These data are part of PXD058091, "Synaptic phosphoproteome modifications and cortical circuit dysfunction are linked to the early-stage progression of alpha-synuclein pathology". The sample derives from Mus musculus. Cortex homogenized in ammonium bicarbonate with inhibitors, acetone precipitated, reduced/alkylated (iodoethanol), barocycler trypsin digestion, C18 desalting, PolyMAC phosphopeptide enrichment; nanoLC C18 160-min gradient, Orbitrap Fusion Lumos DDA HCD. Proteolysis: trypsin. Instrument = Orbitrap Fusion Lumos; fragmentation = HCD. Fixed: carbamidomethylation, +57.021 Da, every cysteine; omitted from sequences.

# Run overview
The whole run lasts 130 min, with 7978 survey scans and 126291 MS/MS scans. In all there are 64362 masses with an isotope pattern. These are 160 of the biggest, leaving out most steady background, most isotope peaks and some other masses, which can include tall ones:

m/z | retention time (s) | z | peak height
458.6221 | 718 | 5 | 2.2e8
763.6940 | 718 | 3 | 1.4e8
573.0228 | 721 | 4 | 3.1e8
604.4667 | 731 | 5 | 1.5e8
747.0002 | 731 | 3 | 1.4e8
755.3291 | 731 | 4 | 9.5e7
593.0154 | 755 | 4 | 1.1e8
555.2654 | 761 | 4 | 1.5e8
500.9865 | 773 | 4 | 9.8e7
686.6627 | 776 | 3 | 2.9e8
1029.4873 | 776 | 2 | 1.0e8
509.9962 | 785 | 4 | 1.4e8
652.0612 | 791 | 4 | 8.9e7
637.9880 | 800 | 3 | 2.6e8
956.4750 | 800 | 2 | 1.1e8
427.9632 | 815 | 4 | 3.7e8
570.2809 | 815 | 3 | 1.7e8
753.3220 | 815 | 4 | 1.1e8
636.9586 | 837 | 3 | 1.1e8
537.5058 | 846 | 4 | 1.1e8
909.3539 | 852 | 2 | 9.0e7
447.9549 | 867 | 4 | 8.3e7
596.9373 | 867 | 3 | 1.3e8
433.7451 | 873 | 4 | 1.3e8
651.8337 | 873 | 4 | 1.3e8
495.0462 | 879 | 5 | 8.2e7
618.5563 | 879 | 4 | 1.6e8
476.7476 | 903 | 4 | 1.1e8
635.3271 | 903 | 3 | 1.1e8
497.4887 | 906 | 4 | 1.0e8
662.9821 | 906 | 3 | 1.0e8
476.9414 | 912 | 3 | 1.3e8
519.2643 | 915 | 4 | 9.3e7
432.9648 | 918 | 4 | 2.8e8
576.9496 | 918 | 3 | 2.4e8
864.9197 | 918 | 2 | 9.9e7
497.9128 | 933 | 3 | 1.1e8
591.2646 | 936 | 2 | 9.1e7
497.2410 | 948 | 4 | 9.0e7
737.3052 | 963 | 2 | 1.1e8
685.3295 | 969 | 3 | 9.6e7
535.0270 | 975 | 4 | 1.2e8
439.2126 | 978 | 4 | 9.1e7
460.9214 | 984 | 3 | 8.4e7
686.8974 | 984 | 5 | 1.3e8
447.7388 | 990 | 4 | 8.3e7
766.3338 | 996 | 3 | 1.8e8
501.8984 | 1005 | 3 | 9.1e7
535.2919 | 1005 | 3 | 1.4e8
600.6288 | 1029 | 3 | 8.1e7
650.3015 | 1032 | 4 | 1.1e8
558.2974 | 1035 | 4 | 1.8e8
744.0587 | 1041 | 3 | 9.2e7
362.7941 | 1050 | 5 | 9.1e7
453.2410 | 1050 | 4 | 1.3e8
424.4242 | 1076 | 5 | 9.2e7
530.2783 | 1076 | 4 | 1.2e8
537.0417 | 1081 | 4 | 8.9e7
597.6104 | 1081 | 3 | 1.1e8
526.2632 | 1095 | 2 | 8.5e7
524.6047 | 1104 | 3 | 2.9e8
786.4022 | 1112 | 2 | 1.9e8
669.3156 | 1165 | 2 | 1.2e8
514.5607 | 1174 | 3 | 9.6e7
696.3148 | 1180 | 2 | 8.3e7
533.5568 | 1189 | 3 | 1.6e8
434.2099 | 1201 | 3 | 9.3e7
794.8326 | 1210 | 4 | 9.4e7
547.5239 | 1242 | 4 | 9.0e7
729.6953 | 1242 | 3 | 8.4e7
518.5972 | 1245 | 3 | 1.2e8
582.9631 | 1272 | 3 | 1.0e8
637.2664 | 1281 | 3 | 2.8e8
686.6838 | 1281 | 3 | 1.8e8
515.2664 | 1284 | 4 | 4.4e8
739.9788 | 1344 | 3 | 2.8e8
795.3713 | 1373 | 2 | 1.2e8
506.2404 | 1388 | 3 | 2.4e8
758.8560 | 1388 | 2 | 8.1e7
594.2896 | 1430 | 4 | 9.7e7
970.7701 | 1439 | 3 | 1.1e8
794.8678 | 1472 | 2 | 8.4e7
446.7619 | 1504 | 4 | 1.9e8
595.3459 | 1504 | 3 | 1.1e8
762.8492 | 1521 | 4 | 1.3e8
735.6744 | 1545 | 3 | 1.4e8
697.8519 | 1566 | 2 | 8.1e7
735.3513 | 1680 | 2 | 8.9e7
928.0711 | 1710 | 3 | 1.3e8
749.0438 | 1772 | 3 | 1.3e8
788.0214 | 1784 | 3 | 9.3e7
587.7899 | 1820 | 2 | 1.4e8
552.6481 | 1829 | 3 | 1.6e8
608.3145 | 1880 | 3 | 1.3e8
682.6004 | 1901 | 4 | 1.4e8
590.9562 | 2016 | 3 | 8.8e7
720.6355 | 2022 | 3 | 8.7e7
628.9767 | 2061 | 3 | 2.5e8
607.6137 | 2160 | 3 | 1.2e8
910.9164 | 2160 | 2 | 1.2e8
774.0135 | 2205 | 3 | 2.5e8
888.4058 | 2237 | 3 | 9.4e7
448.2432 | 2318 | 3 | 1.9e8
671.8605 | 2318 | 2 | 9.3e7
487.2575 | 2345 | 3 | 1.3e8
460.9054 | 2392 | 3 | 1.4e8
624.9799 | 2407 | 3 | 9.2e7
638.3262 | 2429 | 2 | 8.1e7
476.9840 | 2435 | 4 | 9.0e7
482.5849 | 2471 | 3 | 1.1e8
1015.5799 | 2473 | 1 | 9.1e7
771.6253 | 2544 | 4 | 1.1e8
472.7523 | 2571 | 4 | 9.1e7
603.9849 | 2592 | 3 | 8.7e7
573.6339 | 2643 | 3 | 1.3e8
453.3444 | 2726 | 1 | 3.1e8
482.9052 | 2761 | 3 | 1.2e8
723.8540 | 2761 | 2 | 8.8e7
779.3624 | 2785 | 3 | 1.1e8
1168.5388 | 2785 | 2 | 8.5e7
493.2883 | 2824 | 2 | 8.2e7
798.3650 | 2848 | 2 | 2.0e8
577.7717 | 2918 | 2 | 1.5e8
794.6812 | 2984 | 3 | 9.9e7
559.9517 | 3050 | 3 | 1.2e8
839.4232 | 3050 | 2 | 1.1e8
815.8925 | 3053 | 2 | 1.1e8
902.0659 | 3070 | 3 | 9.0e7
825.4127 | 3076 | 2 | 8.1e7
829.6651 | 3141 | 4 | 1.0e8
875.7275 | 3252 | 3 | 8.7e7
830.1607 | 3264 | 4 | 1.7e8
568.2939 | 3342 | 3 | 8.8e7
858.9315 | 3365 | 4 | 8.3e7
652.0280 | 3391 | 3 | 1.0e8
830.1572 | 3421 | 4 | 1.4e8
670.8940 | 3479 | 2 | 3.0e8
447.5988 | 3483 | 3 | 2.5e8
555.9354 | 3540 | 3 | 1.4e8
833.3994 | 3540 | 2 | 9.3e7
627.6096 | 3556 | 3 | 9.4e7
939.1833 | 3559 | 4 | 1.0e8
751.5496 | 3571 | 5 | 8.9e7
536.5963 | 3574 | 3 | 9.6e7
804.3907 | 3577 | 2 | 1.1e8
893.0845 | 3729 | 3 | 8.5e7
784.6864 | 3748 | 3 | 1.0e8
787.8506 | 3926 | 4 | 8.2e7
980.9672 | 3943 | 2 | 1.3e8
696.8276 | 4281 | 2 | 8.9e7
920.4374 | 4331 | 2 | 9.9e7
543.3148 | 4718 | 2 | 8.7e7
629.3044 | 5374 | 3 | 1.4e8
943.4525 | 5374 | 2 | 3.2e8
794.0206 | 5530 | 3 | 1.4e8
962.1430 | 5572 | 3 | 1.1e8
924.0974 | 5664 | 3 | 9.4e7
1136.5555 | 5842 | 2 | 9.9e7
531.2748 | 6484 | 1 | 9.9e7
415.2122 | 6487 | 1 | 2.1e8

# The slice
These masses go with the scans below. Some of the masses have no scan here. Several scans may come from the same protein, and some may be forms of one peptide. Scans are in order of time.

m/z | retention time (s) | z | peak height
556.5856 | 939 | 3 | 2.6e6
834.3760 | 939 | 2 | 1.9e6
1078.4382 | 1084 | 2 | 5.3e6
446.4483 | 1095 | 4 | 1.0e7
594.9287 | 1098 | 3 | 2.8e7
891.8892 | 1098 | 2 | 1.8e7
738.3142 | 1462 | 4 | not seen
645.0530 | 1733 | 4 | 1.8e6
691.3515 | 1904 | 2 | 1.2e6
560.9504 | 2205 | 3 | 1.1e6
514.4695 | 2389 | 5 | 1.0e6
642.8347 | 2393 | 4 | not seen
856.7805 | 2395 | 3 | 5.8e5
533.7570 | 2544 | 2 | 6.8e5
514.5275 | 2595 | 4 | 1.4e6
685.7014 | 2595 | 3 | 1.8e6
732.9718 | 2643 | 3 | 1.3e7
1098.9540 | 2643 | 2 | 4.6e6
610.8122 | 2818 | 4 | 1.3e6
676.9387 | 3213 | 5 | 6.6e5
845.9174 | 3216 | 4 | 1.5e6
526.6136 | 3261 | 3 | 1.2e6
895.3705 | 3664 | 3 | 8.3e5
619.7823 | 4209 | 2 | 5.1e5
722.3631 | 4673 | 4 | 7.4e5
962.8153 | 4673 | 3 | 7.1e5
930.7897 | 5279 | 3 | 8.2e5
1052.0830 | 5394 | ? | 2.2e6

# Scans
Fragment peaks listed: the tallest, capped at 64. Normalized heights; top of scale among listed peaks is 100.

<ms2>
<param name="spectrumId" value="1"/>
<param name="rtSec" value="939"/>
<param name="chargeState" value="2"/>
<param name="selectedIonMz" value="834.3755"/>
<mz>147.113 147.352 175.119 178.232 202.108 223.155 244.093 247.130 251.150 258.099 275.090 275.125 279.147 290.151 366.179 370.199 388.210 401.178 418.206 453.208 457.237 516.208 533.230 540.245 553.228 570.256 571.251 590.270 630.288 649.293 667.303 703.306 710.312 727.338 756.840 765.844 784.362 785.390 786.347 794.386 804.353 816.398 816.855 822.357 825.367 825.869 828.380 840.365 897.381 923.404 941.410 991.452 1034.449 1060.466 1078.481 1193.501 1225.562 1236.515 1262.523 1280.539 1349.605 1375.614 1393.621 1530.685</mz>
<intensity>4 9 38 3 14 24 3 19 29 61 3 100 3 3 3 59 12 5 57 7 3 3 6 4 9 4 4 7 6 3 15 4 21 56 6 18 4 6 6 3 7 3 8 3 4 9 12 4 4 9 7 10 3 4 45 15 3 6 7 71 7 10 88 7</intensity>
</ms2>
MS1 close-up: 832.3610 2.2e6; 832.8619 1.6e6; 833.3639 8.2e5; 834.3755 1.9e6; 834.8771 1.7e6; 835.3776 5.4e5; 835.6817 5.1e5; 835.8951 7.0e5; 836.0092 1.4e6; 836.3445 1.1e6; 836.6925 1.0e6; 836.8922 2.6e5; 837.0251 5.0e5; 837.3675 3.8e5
Fragment annotation: {"275.125": "b2", "1393.621": "y12", "1280.539": "y11", "370.199": "b3-H2O", "418.206": "y3", "727.338": "y6", "1078.481": "y9", "175.119": "y1", "251.150": "int(HL)", "223.155": "int(HL-CO)", "710.312": "y6-NH3", "247.130": "a2", "765.844": "y13++", "1193.501": "y10", "828.380": "y7", "388.210": "b3", "991.452": "y8", "1375.614": "y12-H2O", "825.869": "precursor-NH3++", "553.228": "int(PPDQD)", "923.404": "b8-H2O", "590.270": "b5", "941.410": "b8", "1262.523": "y11-H2O", "453.208": "int(HLSD)", "1530.685": "y13", "630.288": "y5", "756.840": "y13-H2O++", "533.230": "y4", "401.178": "y3-NH3", "825.367": "precursor-H2O++", "840.365": "b7", "1060.466": "y9-H2O", "516.208": "y4-NH3", "290.151": "y2", "244.093": "int(DQ)", "457.237": "b4-H2O", "822.357": "b7-H2O"}
Plausible peptides:
1) HHLSDSYTPPDQDR - 99%

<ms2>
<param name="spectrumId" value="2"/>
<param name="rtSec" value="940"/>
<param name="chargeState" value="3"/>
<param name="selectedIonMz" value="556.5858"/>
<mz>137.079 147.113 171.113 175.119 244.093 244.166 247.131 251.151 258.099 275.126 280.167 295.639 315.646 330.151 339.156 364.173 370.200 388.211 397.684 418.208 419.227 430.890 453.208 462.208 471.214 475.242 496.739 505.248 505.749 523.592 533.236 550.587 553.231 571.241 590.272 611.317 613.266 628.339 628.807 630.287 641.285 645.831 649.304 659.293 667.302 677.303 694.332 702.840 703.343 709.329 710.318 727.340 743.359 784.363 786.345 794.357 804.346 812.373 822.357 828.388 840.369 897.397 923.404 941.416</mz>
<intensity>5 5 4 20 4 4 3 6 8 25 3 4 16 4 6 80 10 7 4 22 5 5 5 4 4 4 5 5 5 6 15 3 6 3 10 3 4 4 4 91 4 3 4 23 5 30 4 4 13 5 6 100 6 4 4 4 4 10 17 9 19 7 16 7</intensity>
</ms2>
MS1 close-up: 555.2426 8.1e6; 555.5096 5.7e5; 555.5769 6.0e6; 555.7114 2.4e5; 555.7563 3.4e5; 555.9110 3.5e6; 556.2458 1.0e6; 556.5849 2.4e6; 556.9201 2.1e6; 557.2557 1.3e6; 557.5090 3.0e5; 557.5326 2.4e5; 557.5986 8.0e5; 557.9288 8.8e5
Same neutral mass as scan 1, in a different charge state and at about the same time. Shared peaks include that scan's b7, b8, y1, y3, y4, y5, y6 and y7.
Fragment annotation: {"727.340": "y6", "630.287": "y5", "364.173": "y6++", "677.303": "b6", "275.126": "b2", "659.293": "b6-H2O", "418.208": "y3", "175.119": "y1", "840.369": "b7", "822.357": "b7-H2O", "315.646": "y5++", "923.404": "b8-H2O", "533.236": "y4", "370.200": "b3-H2O", "590.272": "b5", "812.373": "a7", "828.388": "y7", "941.416": "b8", "388.211": "b3", "339.156": "b6++", "710.318": "y6-NH3", "251.151": "int(HL)", "553.231": "int(PPDQD)", "709.329": "y6-H2O", "453.208": "int(HLSD)", "295.639": "b5++", "462.208": "b8-H2O++", "471.214": "b8++", "649.304": "a6", "613.266": "y5-NH3", "475.242": "b4", "330.151": "b6-H2O++", "244.093": "int(DQ)", "550.587": "precursor-H2O+++", "247.131": "a2"}
Plausible peptides:
1) HHLSDSYTPPDQDR - 99%

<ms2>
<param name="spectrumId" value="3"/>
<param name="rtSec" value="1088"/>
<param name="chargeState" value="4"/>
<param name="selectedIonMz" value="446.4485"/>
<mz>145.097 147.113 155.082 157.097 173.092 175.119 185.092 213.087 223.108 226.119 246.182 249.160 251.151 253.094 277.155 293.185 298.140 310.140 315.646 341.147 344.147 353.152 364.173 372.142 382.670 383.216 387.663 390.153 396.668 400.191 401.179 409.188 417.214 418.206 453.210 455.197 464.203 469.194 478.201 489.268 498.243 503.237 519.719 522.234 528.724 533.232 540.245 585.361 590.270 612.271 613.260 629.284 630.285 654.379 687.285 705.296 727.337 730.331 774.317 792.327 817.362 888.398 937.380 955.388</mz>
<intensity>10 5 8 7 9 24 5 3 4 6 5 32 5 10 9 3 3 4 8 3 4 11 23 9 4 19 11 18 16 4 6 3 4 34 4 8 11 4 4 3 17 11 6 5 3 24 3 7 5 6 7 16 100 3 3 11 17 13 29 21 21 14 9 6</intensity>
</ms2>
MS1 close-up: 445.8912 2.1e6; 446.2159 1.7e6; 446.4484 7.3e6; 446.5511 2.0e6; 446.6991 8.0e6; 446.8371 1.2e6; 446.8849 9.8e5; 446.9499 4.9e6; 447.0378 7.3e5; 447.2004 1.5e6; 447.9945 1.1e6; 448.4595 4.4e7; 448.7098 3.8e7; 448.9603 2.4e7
Against scan 1, the neutral mass is about 115.03 Da heavier. Recurring here: that scan's y1, y3, y4, y5 and y6. Moved by the same mass: that scan's b2 to 390.153 (b3 here), b3 to 503.237 (b4 here), b5 to 705.296 (b6 here), b7 to 955.388 (b8 here).
Fragment annotation: {"630.285": "y5", "418.206": "y3", "774.317": "b7-H2O", "533.232": "y4", "175.119": "y1", "364.173": "y6++", "792.327": "b7", "390.153": "b3", "727.337": "y6", "396.668": "b7++", "705.296": "b6", "503.237": "b4", "387.663": "b7-H2O++", "353.152": "b6++", "253.094": "b2", "937.380": "b8-H2O", "372.142": "b3-H2O", "315.646": "y5++", "613.260": "y5-NH3", "401.179": "y3-NH3", "955.388": "b8", "519.719": "b9-H2O++", "612.271": "y5-H2O", "590.270": "b5", "251.151": "int(HL)", "185.092": "int(PD-CO)", "469.194": "b8-H2O++", "453.210": "int(HLSD)", "478.201": "b8++", "400.191": "y3-H2O", "344.147": "b6-H2O++", "310.140": "int(PPD)", "341.147": "int(PDQ)", "687.285": "b6-H2O", "213.087": "int(PD)", "528.724": "b9++"}
Plausible peptides:
1) DHHLSDSYTPPDQDR - 99%

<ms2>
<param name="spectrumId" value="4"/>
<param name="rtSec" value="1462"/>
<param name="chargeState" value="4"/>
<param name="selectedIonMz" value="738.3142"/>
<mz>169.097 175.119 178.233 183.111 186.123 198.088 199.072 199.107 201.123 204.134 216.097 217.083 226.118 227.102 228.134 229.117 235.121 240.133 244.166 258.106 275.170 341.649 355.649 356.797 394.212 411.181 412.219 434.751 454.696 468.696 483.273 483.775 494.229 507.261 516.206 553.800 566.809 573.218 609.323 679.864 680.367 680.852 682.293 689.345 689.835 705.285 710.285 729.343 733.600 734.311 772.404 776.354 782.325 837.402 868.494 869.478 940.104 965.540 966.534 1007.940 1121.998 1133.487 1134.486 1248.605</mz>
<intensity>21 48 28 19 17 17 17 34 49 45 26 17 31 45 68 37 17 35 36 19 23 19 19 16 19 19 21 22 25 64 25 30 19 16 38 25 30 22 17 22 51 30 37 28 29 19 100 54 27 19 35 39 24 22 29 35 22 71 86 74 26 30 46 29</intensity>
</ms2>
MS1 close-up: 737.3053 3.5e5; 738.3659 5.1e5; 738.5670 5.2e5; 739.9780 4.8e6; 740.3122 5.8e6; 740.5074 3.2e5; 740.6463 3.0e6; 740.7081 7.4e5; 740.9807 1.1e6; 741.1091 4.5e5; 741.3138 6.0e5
Fragment annotation: {"710.285": "b6", "1007.940": "y17++", "468.696": "b8++", "204.134": "y2", "516.206": "b4", "682.293": "a6", "782.325": "b19+++", "275.170": "y3", "573.218": "b5", "355.649": "b6++", "186.123": "y2-H2O", "507.261": "y5"}
Plausible peptides:
1) DREDGHPEPEDEEEEREHEVMTAGK - 90%

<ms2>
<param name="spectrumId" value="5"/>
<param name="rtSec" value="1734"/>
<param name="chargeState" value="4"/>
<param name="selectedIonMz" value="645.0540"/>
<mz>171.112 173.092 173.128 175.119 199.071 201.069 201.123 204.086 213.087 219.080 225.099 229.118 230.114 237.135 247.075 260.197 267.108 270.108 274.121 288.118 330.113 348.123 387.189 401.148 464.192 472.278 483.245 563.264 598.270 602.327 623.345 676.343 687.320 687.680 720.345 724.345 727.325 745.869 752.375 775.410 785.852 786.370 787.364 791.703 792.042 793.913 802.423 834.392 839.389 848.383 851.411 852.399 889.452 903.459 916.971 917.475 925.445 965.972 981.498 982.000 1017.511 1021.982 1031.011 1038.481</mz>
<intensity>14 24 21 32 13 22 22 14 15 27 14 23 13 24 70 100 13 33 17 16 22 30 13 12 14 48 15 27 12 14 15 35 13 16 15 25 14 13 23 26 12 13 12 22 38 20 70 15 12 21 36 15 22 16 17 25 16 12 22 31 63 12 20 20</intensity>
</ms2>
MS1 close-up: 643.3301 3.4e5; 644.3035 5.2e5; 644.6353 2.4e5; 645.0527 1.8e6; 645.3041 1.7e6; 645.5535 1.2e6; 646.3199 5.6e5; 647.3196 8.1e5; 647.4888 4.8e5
Fragment annotation: {"260.197": "y2", "247.075": "b2", "802.423": "y14-H3PO4++", "472.278": "y4", "851.411": "y14++", "270.108": "int(DTA-H2O)", "982.000": "y17-H3PO4++ iso1", "348.123": "b3", "219.080": "a2", "917.475": "y16-H3PO4++ iso1", "752.375": "y12++", "330.113": "b3-H2O", "981.498": "y17-H3PO4++", "1031.011": "y18-H3PO4++", "916.971": "y16-H3PO4++", "288.118": "int(DTA)", "720.345": "y18+++", "623.345": "y11-H3PO4++", "687.320": "y17+++", "387.189": "int(DTAV)", "965.972": "y16++", "1021.982": "y17-NH3++", "401.148": "b4-H2O"}
Plausible peptides:
1) MDTAVETQPTCRS(+79.97)PSHKVPDLK - 60%
2) MDTAVETQPTCRSPS(+79.97)HKVPDLK - 20%
3) MDTAVETQPT(+79.97)CRSPSHKVPDLK - 5%
Localization is not certain.
Looks chimeric with: ICNQVLVCER (2+), giving y1 175.119, b2 274.121, y3 464.192, y4 563.264, y5 676.343, y6 775.410, y8 1017.511

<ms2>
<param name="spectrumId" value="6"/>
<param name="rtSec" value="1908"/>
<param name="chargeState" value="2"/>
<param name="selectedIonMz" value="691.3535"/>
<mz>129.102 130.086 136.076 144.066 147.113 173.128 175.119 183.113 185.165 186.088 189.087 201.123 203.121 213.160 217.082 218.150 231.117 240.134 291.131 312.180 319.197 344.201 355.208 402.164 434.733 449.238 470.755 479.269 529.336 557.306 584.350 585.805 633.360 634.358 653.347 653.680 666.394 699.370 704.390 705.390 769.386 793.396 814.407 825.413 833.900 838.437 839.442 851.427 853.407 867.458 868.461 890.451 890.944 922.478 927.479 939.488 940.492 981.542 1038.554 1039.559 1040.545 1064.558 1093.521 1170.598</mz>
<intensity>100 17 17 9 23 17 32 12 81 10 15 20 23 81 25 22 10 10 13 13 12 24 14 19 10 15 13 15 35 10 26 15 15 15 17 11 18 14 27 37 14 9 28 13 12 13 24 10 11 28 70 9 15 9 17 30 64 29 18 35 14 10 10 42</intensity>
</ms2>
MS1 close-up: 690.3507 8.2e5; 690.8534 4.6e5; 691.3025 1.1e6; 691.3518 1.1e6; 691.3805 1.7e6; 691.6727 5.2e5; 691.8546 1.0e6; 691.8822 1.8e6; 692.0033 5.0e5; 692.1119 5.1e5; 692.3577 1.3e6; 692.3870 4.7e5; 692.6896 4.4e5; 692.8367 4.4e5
Fragment annotation: {"175.119": "y1", "867.458": "y7", "704.390": "y6", "217.082": "b2", "402.164": "b4", "136.076": "Y immonium", "633.360": "y5", "189.087": "a2", "449.238": "y3", "312.180": "y2"}
Plausible peptides:
1) DTGQLYAALHHR - 90%
Looks chimeric with: VIMVTGDHPITAK (2+), giving y1 147.113, b2 213.160, y2 218.150, y3 319.197, b3 344.201, y5 529.336, y6 666.394, y9 939.488, y10 1038.554

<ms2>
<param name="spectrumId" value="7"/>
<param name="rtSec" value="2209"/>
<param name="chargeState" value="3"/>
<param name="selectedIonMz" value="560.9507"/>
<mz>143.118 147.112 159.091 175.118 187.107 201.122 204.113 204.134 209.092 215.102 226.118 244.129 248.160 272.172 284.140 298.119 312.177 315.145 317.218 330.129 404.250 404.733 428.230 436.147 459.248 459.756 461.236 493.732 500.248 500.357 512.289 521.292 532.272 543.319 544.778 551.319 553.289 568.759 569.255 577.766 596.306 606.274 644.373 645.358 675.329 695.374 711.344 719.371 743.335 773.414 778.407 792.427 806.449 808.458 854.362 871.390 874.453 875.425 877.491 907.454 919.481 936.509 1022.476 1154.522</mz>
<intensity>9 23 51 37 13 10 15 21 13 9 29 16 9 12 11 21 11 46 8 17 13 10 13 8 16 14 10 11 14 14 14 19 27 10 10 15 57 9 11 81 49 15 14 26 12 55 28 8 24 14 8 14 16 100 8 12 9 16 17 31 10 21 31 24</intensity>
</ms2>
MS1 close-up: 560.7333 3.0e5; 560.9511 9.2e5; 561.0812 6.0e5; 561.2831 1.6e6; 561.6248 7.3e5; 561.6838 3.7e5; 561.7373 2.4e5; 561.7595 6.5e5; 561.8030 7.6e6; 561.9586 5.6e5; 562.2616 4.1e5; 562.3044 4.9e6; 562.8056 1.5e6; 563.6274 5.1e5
Fragment annotation: {"577.766": "y9++", "159.091": "W immonium", "226.118": "b2-H2O", "1154.522": "y9", "743.335": "y6", "147.112": "y1", "244.129": "b2", "606.274": "y5", "871.390": "y7", "569.255": "y9-NH3++", "568.759": "y9-H2O++", "854.362": "y7-NH3"}
Plausible peptides:
1) DKLGIPWQHSENEK - 90%
Looks chimeric with: WQIVHFHR (2+), giving y1 175.118, y2 312.177, b2 315.145, b3 428.230, y3 459.248, y4 596.306, y5 695.374, y6 808.458

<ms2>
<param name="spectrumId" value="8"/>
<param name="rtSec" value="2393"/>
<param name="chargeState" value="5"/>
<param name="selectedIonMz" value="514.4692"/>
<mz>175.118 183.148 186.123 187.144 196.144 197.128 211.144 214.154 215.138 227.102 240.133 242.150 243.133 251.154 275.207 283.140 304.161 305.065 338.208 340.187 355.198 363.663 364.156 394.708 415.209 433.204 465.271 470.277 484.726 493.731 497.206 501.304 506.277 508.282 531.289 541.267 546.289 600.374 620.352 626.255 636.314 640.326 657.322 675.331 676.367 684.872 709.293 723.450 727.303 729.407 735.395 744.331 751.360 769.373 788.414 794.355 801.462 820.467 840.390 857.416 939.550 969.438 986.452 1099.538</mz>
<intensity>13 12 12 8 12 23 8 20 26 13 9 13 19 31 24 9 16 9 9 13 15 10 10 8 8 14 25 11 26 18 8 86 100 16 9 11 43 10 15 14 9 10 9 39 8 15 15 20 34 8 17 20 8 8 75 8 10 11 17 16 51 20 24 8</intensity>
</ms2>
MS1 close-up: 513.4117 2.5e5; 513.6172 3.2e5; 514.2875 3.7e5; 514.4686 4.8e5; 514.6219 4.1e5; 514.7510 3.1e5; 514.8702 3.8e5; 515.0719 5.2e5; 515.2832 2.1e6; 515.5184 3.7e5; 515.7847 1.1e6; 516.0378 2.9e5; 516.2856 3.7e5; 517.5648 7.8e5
Fragment annotation: {"501.304": "y4", "939.550": "y8", "727.303": "b6-NH3", "251.154": "y4++", "215.138": "int(TI)", "484.726": "b8-H2O++", "986.452": "b8", "275.207": "y2", "197.128": "int(VP)", "744.331": "b6", "243.133": "int(IE)", "493.731": "b8++", "735.395": "y13++", "840.390": "b7-NH3", "857.416": "b7", "684.872": "y12++", "355.198": "int(PEK)", "620.352": "y11++", "626.255": "b5-NH3", "242.150": "y4-H2O++", "227.102": "int(PE)", "340.187": "int(PLE)", "186.123": "int(GK)", "183.148": "int(PL-CO)", "470.277": "y8++", "541.267": "b9-H2O++", "363.663": "b6-H2O++", "600.374": "y5", "364.156": "b6-NH3++", "729.407": "y6", "187.144": "int(TI-CO)", "1099.538": "b9", "211.144": "int(PL)", "497.206": "b4-NH3"}
Plausible peptides:
1) QDNRETIELTEDGKPLEVPEKK - 99%

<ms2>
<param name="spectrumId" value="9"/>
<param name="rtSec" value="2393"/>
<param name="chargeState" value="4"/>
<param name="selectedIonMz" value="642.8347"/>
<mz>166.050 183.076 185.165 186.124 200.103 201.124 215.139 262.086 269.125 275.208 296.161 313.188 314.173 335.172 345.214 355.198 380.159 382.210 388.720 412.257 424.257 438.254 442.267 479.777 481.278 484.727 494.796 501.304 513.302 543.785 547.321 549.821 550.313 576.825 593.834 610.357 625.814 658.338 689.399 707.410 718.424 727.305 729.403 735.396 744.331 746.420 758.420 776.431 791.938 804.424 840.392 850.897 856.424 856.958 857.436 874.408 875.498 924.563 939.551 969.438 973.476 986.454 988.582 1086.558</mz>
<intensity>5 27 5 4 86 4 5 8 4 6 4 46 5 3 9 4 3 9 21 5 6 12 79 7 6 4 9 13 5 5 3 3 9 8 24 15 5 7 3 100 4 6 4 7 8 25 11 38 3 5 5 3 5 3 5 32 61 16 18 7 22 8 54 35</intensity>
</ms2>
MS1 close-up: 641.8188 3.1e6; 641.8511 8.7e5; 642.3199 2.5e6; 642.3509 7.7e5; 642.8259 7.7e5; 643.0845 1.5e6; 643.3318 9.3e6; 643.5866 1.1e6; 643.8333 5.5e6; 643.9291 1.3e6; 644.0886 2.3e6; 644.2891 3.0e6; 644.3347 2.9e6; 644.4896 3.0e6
The same neutral mass as scan 8, in a different charge state and at about the same time. Shared peaks include that scan's b6, b8, y2, y4, y8 and y13++.
Fragment annotation: {"939.551": "y8", "501.304": "y4", "986.454": "b8", "744.331": "b6", "735.396": "y13++", "727.305": "b6-NH3", "275.208": "y2", "840.392": "b7-NH3", "484.727": "b8-H2O++", "791.938": "y14++"}
Plausible peptides:
1) QDNRETIELTEDGKPLEVPEKK - 90%

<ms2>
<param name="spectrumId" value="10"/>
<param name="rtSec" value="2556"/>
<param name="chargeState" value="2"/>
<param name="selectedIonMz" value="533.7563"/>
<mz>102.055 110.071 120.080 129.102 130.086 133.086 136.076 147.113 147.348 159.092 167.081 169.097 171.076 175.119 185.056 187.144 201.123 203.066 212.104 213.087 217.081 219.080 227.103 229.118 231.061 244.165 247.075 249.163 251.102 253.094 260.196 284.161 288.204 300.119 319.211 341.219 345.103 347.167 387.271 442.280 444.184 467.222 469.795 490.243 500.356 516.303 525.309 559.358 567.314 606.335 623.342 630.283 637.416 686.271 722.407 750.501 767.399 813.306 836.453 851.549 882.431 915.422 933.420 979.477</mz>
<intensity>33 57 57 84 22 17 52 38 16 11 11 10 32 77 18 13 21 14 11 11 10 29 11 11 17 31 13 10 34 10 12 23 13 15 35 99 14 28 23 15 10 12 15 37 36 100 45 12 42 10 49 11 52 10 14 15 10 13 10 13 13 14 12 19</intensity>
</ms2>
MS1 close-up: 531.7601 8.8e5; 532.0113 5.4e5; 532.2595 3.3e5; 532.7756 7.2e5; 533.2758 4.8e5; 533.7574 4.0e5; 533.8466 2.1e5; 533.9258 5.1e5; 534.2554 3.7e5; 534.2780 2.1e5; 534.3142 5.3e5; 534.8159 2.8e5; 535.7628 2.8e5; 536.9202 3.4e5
Fragment annotation: {"129.102": "y1-H2O", "136.076": "Y immonium", "623.342": "y5", "147.113": "y1", "102.055": "E immonium", "130.086": "y1-NH3", "231.061": "b2", "345.103": "b3", "722.407": "y6", "203.066": "a2", "260.196": "y2", "836.453": "y7"}
Plausible peptides:
1) DDNVAEYLK - 85%

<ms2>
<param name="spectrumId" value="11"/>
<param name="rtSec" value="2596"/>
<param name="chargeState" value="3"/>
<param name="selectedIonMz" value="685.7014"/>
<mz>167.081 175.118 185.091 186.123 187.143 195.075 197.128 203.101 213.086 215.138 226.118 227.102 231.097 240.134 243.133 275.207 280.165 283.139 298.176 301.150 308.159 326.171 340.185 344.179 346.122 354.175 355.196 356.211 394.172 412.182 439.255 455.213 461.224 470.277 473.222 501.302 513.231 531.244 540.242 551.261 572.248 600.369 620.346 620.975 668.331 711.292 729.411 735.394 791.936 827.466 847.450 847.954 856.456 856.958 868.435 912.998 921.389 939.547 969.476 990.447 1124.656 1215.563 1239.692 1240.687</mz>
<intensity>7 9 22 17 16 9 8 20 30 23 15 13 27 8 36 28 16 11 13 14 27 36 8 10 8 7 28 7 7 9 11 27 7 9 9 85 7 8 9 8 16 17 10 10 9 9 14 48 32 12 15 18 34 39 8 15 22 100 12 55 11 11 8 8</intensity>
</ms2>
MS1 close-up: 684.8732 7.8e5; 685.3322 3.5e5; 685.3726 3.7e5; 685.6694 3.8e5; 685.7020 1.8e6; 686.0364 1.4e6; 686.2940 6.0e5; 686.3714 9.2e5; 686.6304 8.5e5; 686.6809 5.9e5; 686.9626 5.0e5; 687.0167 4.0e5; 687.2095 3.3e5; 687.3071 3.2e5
Compared with scan 8, the neutral mass is about 513.23 Da lighter. Recurring here: scan 8's y2, y4, y5, y6, y8, y8++, y11++ and y13++. Shifted by that mass: scan 8's b7 to 344.179 (b3 here), b8 to 473.222 (b4 here).
Fragment annotation: {"939.547": "y8", "501.302": "y4", "735.394": "y13++", "856.958": "y15++ iso1", "243.133": "int(IE)", "326.171": "b3-H2O", "856.456": "y15++", "791.936": "y14++", "213.086": "b2-H2O", "355.196": "int(PEK)", "275.207": "y2", "455.213": "b4-H2O", "231.097": "b2", "215.138": "int(TI)", "203.101": "a2", "847.954": "y15-H2O++ iso1", "600.369": "y5", "186.123": "int(GK)", "187.143": "int(TI-CO)", "847.450": "y15-H2O++", "912.998": "y16++", "301.150": "int(DGK)", "729.411": "y6", "227.102": "int(PE)", "1124.656": "y10", "439.255": "int(PLEV)", "344.179": "b3", "620.346": "y11++", "470.277": "y8++", "473.222": "b4", "340.185": "int(PLE)", "1240.687": "y11 iso1", "346.122": "int(TED)", "1239.692": "y11", "197.128": "int(VP)"}
Plausible peptides:
1) ETIELTEDGKPLEVPEKK - 99%

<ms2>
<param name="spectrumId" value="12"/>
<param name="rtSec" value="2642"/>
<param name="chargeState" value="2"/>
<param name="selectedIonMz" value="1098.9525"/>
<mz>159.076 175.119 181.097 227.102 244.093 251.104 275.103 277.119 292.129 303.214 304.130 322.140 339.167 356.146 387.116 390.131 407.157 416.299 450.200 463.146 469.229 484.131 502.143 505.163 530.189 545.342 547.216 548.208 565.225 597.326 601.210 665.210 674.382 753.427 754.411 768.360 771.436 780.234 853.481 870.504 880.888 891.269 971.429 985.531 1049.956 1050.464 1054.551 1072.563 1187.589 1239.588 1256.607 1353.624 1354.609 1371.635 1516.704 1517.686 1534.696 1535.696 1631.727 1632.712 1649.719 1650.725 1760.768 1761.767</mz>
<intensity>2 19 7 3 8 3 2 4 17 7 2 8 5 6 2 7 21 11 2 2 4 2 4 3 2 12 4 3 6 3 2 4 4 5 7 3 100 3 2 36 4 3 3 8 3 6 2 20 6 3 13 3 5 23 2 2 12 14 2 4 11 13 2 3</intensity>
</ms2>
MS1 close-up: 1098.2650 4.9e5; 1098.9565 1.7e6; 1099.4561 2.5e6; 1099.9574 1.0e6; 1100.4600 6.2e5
Fragment annotation: {"771.436": "y6", "870.504": "y7", "1371.635": "y12-H3PO4", "407.157": "int(YQD)", "1072.563": "y9", "175.119": "y1", "292.129": "int(YQ)", "1535.696": "y13-H3PO4 iso1", "1650.725": "y14-H3PO4 iso1", "1256.607": "y11-H3PO4", "1534.696": "y13-H3PO4", "545.342": "y4", "416.299": "y3", "1649.719": "y14-H3PO4", "322.140": "b3", "244.093": "int(QD)", "985.531": "y8", "754.411": "y6-NH3", "303.214": "y2", "1187.589": "y10", "565.225": "b5", "1050.464": "precursor-H3PO4++ iso1", "356.146": "int(PEE)", "753.427": "y6-H2O", "469.229": "int(PEEL)", "547.216": "b5-H2O", "674.382": "y5", "597.326": "int(PEELK)", "1049.956": "precursor-H3PO4++", "227.102": "int(PE)", "159.076": "b2", "1054.551": "y9-H2O", "450.200": "b4", "853.481": "y7-NH3", "304.130": "b3-H2O"}
Plausible peptides:
1) SAYQDYDS(+79.97)DSDVPEELKR - 99%

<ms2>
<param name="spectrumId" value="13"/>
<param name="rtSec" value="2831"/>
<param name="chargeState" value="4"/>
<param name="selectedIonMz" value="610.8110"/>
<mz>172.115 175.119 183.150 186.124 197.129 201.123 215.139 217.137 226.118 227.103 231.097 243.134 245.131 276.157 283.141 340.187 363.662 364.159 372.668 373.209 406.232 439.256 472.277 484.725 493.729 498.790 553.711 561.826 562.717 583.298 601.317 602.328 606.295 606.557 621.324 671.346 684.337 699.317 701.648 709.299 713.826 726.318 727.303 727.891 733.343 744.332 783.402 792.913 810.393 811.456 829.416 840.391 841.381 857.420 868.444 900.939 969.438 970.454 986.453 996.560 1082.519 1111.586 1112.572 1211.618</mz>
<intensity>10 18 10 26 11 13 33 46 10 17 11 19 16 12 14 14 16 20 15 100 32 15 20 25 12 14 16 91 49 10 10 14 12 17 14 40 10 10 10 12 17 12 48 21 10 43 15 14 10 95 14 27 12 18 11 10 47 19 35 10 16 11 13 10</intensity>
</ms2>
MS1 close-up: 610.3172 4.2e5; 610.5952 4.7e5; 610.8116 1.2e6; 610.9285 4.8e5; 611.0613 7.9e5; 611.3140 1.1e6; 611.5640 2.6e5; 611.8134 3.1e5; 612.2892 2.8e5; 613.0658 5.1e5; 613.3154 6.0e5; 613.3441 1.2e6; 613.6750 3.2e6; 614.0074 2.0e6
Relative to scan 8, the neutral mass is about 128.09 Da lighter. Recurring here: that scan's b6, b7, b8 and b8++. Moved by the same mass, divided by the ion's charge: that scan's y4 to 373.209 (y3 here), y5 to 472.277 (y4 here), y6 to 601.317 (y5 here), y8 to 811.456 (y7 here), y8++ to 406.232 (y7++ here).
Fragment annotation: {"373.209": "y3", "811.456": "y7", "727.303": "b6-NH3", "969.438": "b8-NH3", "744.332": "b6", "671.346": "y12++", "986.453": "b8", "215.139": "int(TI)", "406.232": "y7++", "840.391": "b7-NH3", "186.124": "int(GK)", "484.725": "b8-H2O++", "727.891": "y13++", "472.277": "y4", "364.159": "b6-NH3++", "243.134": "int(IE)", "857.420": "b7", "713.826": "b12-H2O++", "606.557": "precursor-NH3++++", "227.103": "int(PE)", "1082.519": "b9-NH3", "363.662": "b6-H2O++", "439.256": "int(PLEV)", "372.668": "b6++", "783.402": "y14-H2O++", "498.790": "y9++", "829.416": "a7", "340.187": "int(PLE)", "726.318": "b6-H2O", "493.729": "b8++", "276.157": "y2", "1111.586": "y10", "231.097": "int(ET)", "197.129": "int(VP)", "583.298": "y5-H2O", "601.317": "y5", "996.560": "y9"}
Plausible peptides:
1) QDNRETIELTEDGKPLEVPEK - 99%

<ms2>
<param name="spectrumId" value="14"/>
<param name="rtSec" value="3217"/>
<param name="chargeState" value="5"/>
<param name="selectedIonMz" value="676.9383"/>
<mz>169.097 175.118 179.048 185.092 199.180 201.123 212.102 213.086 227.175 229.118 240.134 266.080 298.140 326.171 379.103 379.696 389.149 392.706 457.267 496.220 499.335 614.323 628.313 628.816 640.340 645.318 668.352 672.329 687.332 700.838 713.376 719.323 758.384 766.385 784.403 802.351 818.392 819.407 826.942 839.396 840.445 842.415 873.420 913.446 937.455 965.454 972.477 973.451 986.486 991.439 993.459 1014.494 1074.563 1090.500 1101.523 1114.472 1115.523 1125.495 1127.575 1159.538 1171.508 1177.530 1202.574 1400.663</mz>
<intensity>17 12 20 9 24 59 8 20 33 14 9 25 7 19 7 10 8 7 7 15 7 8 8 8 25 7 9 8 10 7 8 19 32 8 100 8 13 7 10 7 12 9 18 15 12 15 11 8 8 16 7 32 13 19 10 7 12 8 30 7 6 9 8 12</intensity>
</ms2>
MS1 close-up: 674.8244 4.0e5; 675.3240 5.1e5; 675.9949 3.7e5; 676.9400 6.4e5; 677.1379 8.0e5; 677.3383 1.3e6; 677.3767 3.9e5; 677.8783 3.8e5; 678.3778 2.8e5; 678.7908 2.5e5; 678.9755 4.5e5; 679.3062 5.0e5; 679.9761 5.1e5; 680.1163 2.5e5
Fragment annotation: {"201.123": "a2", "758.384": "y6", "326.171": "int(PDI)", "873.420": "y7", "229.118": "b2", "1400.663": "y12", "972.477": "y8", "379.696": "y6++", "1101.523": "y9", "842.415": "b7", "766.385": "y20+++", "986.486": "y17++", "713.376": "b6", "1202.574": "y10", "700.838": "y12++"}
Plausible peptides:
1) DINKLEEQNPDIVSEKQPTTEVDPTHFEK - 90%

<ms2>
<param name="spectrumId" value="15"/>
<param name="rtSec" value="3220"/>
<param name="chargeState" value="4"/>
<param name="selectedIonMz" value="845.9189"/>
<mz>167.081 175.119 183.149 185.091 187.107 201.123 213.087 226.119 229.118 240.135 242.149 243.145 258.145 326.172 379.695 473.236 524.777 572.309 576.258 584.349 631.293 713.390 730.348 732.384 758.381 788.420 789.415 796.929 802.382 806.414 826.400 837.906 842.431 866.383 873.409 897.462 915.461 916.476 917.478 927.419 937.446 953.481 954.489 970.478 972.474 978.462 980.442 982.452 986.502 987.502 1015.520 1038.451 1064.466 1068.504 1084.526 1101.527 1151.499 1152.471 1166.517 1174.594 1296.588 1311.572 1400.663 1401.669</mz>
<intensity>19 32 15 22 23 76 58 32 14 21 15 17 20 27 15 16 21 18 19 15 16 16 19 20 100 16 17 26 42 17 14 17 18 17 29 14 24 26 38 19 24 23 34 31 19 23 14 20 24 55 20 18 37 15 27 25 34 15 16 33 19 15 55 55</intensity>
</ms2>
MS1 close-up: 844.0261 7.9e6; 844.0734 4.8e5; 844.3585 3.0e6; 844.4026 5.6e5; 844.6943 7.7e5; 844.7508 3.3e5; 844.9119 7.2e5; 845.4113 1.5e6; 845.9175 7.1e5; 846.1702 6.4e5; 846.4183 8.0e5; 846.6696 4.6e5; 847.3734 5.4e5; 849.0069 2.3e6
The same neutral mass as scan 14, at another charge and at about the same time. The peaks in common include scan 14's b7, y6, y6++, y7, y8, y9, y12 and y17++.
Fragment annotation: {"758.381": "y6", "201.123": "a2", "1401.669": "y12 iso1", "1400.663": "y12", "970.478": "b8", "873.409": "y7", "326.172": "int(PDI)", "1084.526": "b9", "1101.527": "y9", "986.502": "y17++", "258.145": "y2-H2O", "972.474": "y8", "1296.588": "b11", "842.431": "b7", "473.236": "int(SEKQ)", "713.390": "b6", "379.695": "y6++", "584.349": "b5", "229.118": "b2"}
Plausible peptides:
1) DINKLEEQNPDIVSEKQPTTEVDPTHFEK - 90%

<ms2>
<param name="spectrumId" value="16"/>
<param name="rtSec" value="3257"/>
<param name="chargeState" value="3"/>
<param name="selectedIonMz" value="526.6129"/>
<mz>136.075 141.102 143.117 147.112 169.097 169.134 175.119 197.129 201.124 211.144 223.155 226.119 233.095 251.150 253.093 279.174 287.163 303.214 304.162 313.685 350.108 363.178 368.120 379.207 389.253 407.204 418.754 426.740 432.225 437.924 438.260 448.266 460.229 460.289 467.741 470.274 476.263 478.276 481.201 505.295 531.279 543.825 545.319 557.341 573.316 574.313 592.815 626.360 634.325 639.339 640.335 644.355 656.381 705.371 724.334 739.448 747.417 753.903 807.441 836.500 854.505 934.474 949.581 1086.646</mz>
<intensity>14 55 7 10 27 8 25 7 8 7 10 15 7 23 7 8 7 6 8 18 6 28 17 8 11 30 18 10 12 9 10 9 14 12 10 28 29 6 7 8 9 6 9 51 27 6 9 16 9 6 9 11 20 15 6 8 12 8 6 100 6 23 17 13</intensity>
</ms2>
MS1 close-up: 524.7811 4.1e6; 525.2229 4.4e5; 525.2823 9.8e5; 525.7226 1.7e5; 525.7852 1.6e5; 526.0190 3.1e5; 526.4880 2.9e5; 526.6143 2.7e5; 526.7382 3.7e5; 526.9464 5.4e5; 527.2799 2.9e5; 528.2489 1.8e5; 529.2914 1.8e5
Fragment annotation: {"836.500": "y8-H3PO4", "141.102": "a2", "557.341": "y5", "476.263": "int(PQHL)", "363.178": "int(PQH)", "169.097": "b2", "573.316": "int(PPQHL)", "175.119": "y1", "934.474": "y8", "251.150": "int(HL)", "656.381": "y12-H3PO4++", "313.685": "y6-H3PO4++", "418.754": "y8-H3PO4++", "949.581": "y9-H3PO4", "626.360": "y6-H3PO4", "705.371": "y12++", "226.119": "int(PQ)", "460.229": "int(PPQH)", "1086.646": "y10-H3PO4", "460.289": "y4", "644.355": "b6", "389.253": "y3", "467.741": "y8++", "223.155": "int(HL-CO)", "592.815": "y10++", "279.174": "y5++", "739.448": "y7-H3PO4", "379.207": "int(QHL)", "753.903": "y13++", "211.144": "int(LP)", "854.505": "b8", "724.334": "y6", "543.825": "y10-H3PO4++"}
Plausible peptides:
1) APPQHLPLS(+79.97)PALTR - 99%

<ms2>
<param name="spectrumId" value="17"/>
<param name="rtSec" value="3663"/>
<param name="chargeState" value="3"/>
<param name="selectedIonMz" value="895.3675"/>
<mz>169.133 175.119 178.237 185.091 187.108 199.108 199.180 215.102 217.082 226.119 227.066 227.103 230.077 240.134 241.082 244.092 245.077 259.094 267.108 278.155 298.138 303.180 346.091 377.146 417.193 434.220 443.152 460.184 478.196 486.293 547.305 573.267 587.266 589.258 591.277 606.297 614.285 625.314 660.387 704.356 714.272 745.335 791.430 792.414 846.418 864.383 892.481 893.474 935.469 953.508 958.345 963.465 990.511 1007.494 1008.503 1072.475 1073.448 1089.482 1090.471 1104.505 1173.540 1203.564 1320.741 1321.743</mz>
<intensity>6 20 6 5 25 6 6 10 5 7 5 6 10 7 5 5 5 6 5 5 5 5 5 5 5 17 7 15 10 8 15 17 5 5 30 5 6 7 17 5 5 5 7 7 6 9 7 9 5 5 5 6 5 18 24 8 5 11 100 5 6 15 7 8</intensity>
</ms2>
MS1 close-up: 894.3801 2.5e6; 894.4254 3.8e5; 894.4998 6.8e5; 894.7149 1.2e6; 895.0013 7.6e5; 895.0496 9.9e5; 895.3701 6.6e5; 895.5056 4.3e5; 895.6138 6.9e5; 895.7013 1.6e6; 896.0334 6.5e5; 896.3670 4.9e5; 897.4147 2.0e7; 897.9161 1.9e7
Fragment annotation: {"175.119": "y1", "1007.494": "y8", "660.387": "y5", "434.220": "y3", "547.305": "y4", "240.134": "b2-NH3", "892.481": "y7", "791.430": "y6", "958.345": "b8-NH3", "417.193": "y3-NH3", "346.091": "int(DDD)", "303.180": "y2", "714.272": "b6-NH3"}
Plausible peptides:
1) QKDEDDDEEEDDDVDTMLIMQR - 90%

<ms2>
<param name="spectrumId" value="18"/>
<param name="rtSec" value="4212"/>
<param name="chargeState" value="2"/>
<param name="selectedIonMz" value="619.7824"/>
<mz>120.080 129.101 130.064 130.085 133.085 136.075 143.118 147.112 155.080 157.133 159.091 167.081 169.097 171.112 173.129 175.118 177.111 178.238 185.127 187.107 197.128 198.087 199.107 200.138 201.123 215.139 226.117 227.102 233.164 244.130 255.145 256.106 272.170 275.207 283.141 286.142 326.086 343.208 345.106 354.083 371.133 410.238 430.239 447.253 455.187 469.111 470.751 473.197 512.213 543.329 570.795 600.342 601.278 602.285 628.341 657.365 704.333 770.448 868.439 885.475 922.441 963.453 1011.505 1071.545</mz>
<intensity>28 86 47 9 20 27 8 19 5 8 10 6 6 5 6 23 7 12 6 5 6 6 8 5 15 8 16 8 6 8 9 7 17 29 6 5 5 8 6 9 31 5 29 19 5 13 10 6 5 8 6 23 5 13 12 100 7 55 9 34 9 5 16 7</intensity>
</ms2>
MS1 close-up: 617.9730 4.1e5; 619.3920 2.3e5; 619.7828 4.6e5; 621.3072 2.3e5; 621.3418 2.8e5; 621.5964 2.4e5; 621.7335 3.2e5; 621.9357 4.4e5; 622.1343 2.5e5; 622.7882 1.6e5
Fragment annotation: {"657.365": "y7", "770.448": "y8", "885.475": "y9", "371.133": "b3-H3PO4", "430.239": "y4", "600.342": "y6", "175.118": "y1", "272.170": "y2", "201.123": "int(IS)", "469.111": "b3", "159.091": "W immonium", "255.145": "y2-NH3", "354.083": "b2", "143.118": "int(LG-CO)", "343.208": "y3", "1071.545": "y10", "256.106": "b2-H3PO4", "173.129": "int(IS-CO)", "570.795": "precursor-H3PO4++", "169.097": "int(AP)", "171.112": "int(LG)", "326.086": "a2"}
Plausible peptides:
1) S(+79.97)WDLGGISAPR - 99%

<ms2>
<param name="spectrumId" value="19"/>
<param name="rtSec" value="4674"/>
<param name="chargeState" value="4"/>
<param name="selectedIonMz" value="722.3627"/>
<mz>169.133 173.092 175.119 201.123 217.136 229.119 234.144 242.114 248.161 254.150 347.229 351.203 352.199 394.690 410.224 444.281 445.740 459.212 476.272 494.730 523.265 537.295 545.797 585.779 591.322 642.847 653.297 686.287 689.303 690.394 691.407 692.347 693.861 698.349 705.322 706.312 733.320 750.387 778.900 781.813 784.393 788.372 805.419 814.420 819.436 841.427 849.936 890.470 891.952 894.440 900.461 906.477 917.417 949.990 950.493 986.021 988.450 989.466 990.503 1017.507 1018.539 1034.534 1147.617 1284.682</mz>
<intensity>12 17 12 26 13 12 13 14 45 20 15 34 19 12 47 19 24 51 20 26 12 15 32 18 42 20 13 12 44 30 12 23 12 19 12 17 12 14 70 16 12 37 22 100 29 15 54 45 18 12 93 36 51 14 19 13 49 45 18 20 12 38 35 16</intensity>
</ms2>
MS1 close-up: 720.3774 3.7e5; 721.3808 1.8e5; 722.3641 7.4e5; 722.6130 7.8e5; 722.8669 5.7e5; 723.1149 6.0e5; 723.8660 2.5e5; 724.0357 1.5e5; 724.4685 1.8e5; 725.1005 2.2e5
Fragment annotation: {"814.420": "y15++", "900.461": "y17++", "778.900": "y14++", "849.936": "y16++", "459.212": "b9++", "917.417": "b9", "988.450": "b10", "410.224": "b9-H3PO4++", "890.470": "b10-H3PO4", "248.161": "y2", "689.303": "b7", "591.322": "b7-H3PO4", "1034.534": "y9", "788.372": "b8", "906.477": "y8", "1147.617": "y10", "545.797": "b12-H3PO4++", "690.394": "b8-H3PO4", "819.436": "b9-H3PO4", "201.123": "int(VT)", "494.730": "b10++", "445.740": "b10-H3PO4++", "692.347": "y6", "476.272": "y4", "1017.507": "y9-NH3", "642.847": "y11++", "352.199": "b4-H3PO4", "950.493": "y18++ iso1", "585.779": "b12-H2O++", "891.952": "y17-NH3++", "173.092": "int(TA)", "1284.682": "y11", "841.427": "y16-NH3++", "347.229": "y3", "750.387": "y13++", "949.990": "y18++", "229.119": "int(VE)", "394.690": "b8++"}
Plausible peptides:
1) GS(+79.97)PKPAAVEAVTAAGSQHIQTLTDEVTK - 99%

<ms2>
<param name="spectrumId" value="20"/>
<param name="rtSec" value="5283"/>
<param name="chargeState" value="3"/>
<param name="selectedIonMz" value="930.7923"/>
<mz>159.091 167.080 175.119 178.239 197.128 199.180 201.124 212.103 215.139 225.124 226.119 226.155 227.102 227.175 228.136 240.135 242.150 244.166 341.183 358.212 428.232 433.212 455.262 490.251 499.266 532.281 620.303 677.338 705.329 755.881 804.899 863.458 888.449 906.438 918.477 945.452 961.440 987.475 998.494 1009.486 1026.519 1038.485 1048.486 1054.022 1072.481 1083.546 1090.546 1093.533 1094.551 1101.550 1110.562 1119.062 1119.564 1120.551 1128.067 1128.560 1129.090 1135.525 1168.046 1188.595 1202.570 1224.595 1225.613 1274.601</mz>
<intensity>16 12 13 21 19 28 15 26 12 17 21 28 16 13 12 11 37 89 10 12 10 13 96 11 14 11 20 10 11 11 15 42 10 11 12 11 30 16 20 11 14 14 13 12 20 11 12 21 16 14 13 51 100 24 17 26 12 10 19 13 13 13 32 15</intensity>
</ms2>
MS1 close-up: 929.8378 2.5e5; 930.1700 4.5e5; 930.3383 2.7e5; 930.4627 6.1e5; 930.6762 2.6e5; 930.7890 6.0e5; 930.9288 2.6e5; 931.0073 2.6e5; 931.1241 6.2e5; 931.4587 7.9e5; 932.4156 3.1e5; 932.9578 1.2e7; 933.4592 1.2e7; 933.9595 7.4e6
Fragment annotation: {"1119.564": "b19-H3PO4++ iso1", "455.262": "y4", "244.166": "y2", "1119.062": "b19-H3PO4++", "242.150": "b2", "1225.613": "y21-H3PO4++", "226.155": "y2-H2O", "1168.046": "b19++", "225.124": "b2-NH3", "159.091": "W immonium", "1274.601": "y21++", "804.899": "b13-H2O++", "1101.550": "b18-H2O++", "499.266": "b4", "1224.595": "b21-H3PO4++", "358.212": "y3", "918.477": "y16-H3PO4++", "228.136": "y4++", "1009.486": "b16-H2O++", "945.452": "b15-NH3++", "341.183": "y3-NH3", "428.232": "b3"}
Plausible peptides:
1) LQWAIDEEELRRSLS(+79.97)ELADPNPK with an M+1 precursor - 45%
2) LQWAIDEEELRRS(+79.97)LSELADPNPK with an M+1 precursor - 45%
Localization is not certain.

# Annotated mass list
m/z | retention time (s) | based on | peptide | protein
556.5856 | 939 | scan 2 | HHLSDSYTPPDQDR | Hapln1
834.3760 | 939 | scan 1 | HHLSDSYTPPDQDR | Hapln1
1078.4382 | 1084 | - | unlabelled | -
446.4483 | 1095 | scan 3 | DHHLSDSYTPPDQDR | Hapln1
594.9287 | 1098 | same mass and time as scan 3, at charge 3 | DHHLSDSYTPPDQDR | Hapln1
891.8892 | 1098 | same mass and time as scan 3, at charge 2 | DHHLSDSYTPPDQDR | Hapln1
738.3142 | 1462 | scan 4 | DREDGHPEPEDEEEEREHEVMTAGK | Herc1
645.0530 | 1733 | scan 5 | MDTAVETQPTCRS(+79.97)PSHKVPDLK (site uncertain) | Chrna4
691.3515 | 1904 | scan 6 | DTGQLYAALHHR | Ranbp3
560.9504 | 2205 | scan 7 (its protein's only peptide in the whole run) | DKLGIPWQHSENEK | Gna12 (rests on one peptide)
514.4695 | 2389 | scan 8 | QDNRETIELTEDGKPLEVPEKK | Slc17a6
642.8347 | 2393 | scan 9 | QDNRETIELTEDGKPLEVPEKK | Slc17a6
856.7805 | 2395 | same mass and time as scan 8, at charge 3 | QDNRETIELTEDGKPLEVPEKK | Slc17a6
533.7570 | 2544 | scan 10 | DDNVAEYLK | Tmcc2 (or a close relative)
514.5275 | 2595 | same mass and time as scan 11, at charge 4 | ETIELTEDGKPLEVPEKK | Slc17a6
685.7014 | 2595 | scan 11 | ETIELTEDGKPLEVPEKK | Slc17a6
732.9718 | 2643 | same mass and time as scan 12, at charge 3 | SAYQDYDS(+79.97)DSDVPEELKR | Vps50
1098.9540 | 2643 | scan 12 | SAYQDYDS(+79.97)DSDVPEELKR | Vps50
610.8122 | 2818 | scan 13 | QDNRETIELTEDGKPLEVPEK | Slc17a6
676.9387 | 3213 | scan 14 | DINKLEEQNPDIVSEKQPTTEVDPTHFEK | Jak1
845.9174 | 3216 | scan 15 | DINKLEEQNPDIVSEKQPTTEVDPTHFEK | Jak1
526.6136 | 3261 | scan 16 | APPQHLPLS(+79.97)PALTR | Chrna4
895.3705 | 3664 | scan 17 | QKDEDDDEEEDDDVDTMLIMQR | Afdn
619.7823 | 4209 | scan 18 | S(+79.97)WDLGGISAPR | Psd
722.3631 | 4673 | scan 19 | GS(+79.97)PKPAAVEAVTAAGSQHIQTLTDEVTK | Mars1
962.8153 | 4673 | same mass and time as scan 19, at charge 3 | GS(+79.97)PKPAAVEAVTAAGSQHIQTLTDEVTK | Mars1
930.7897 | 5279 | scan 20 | LQWAIDEEELRRSLS(+79.97)ELADPNPK with an M+1 precursor (site uncertain) | Psd
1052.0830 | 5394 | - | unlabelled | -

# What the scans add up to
- Scans 1, 2 and 3: 2 peptides of Hyaluronan and proteoglycan link protein 1 (Hapln1, Q9QUP5). These scans cover residues 16-30 of its 356 residues.
- Scans 5 and 16: 2 peptides of Neuronal acetylcholine receptor subunit alpha-4 (Chrna4, O70174). These scans cover residues 415-436 and 555-568 of its 629 residues.
- Scans 8, 9, 11 and 13: 3 peptides of Vesicular glutamate transporter 2 (Slc17a6, Q8BLE7). These scans cover residues 35-56 of its 582 residues.
- Scans 18 and 20: 2 peptides of PH and SEC7 domain-containing protein 1 (Psd, Q5DTT2). These scans cover residues 126-136 and 708-730 of its 1024 residues.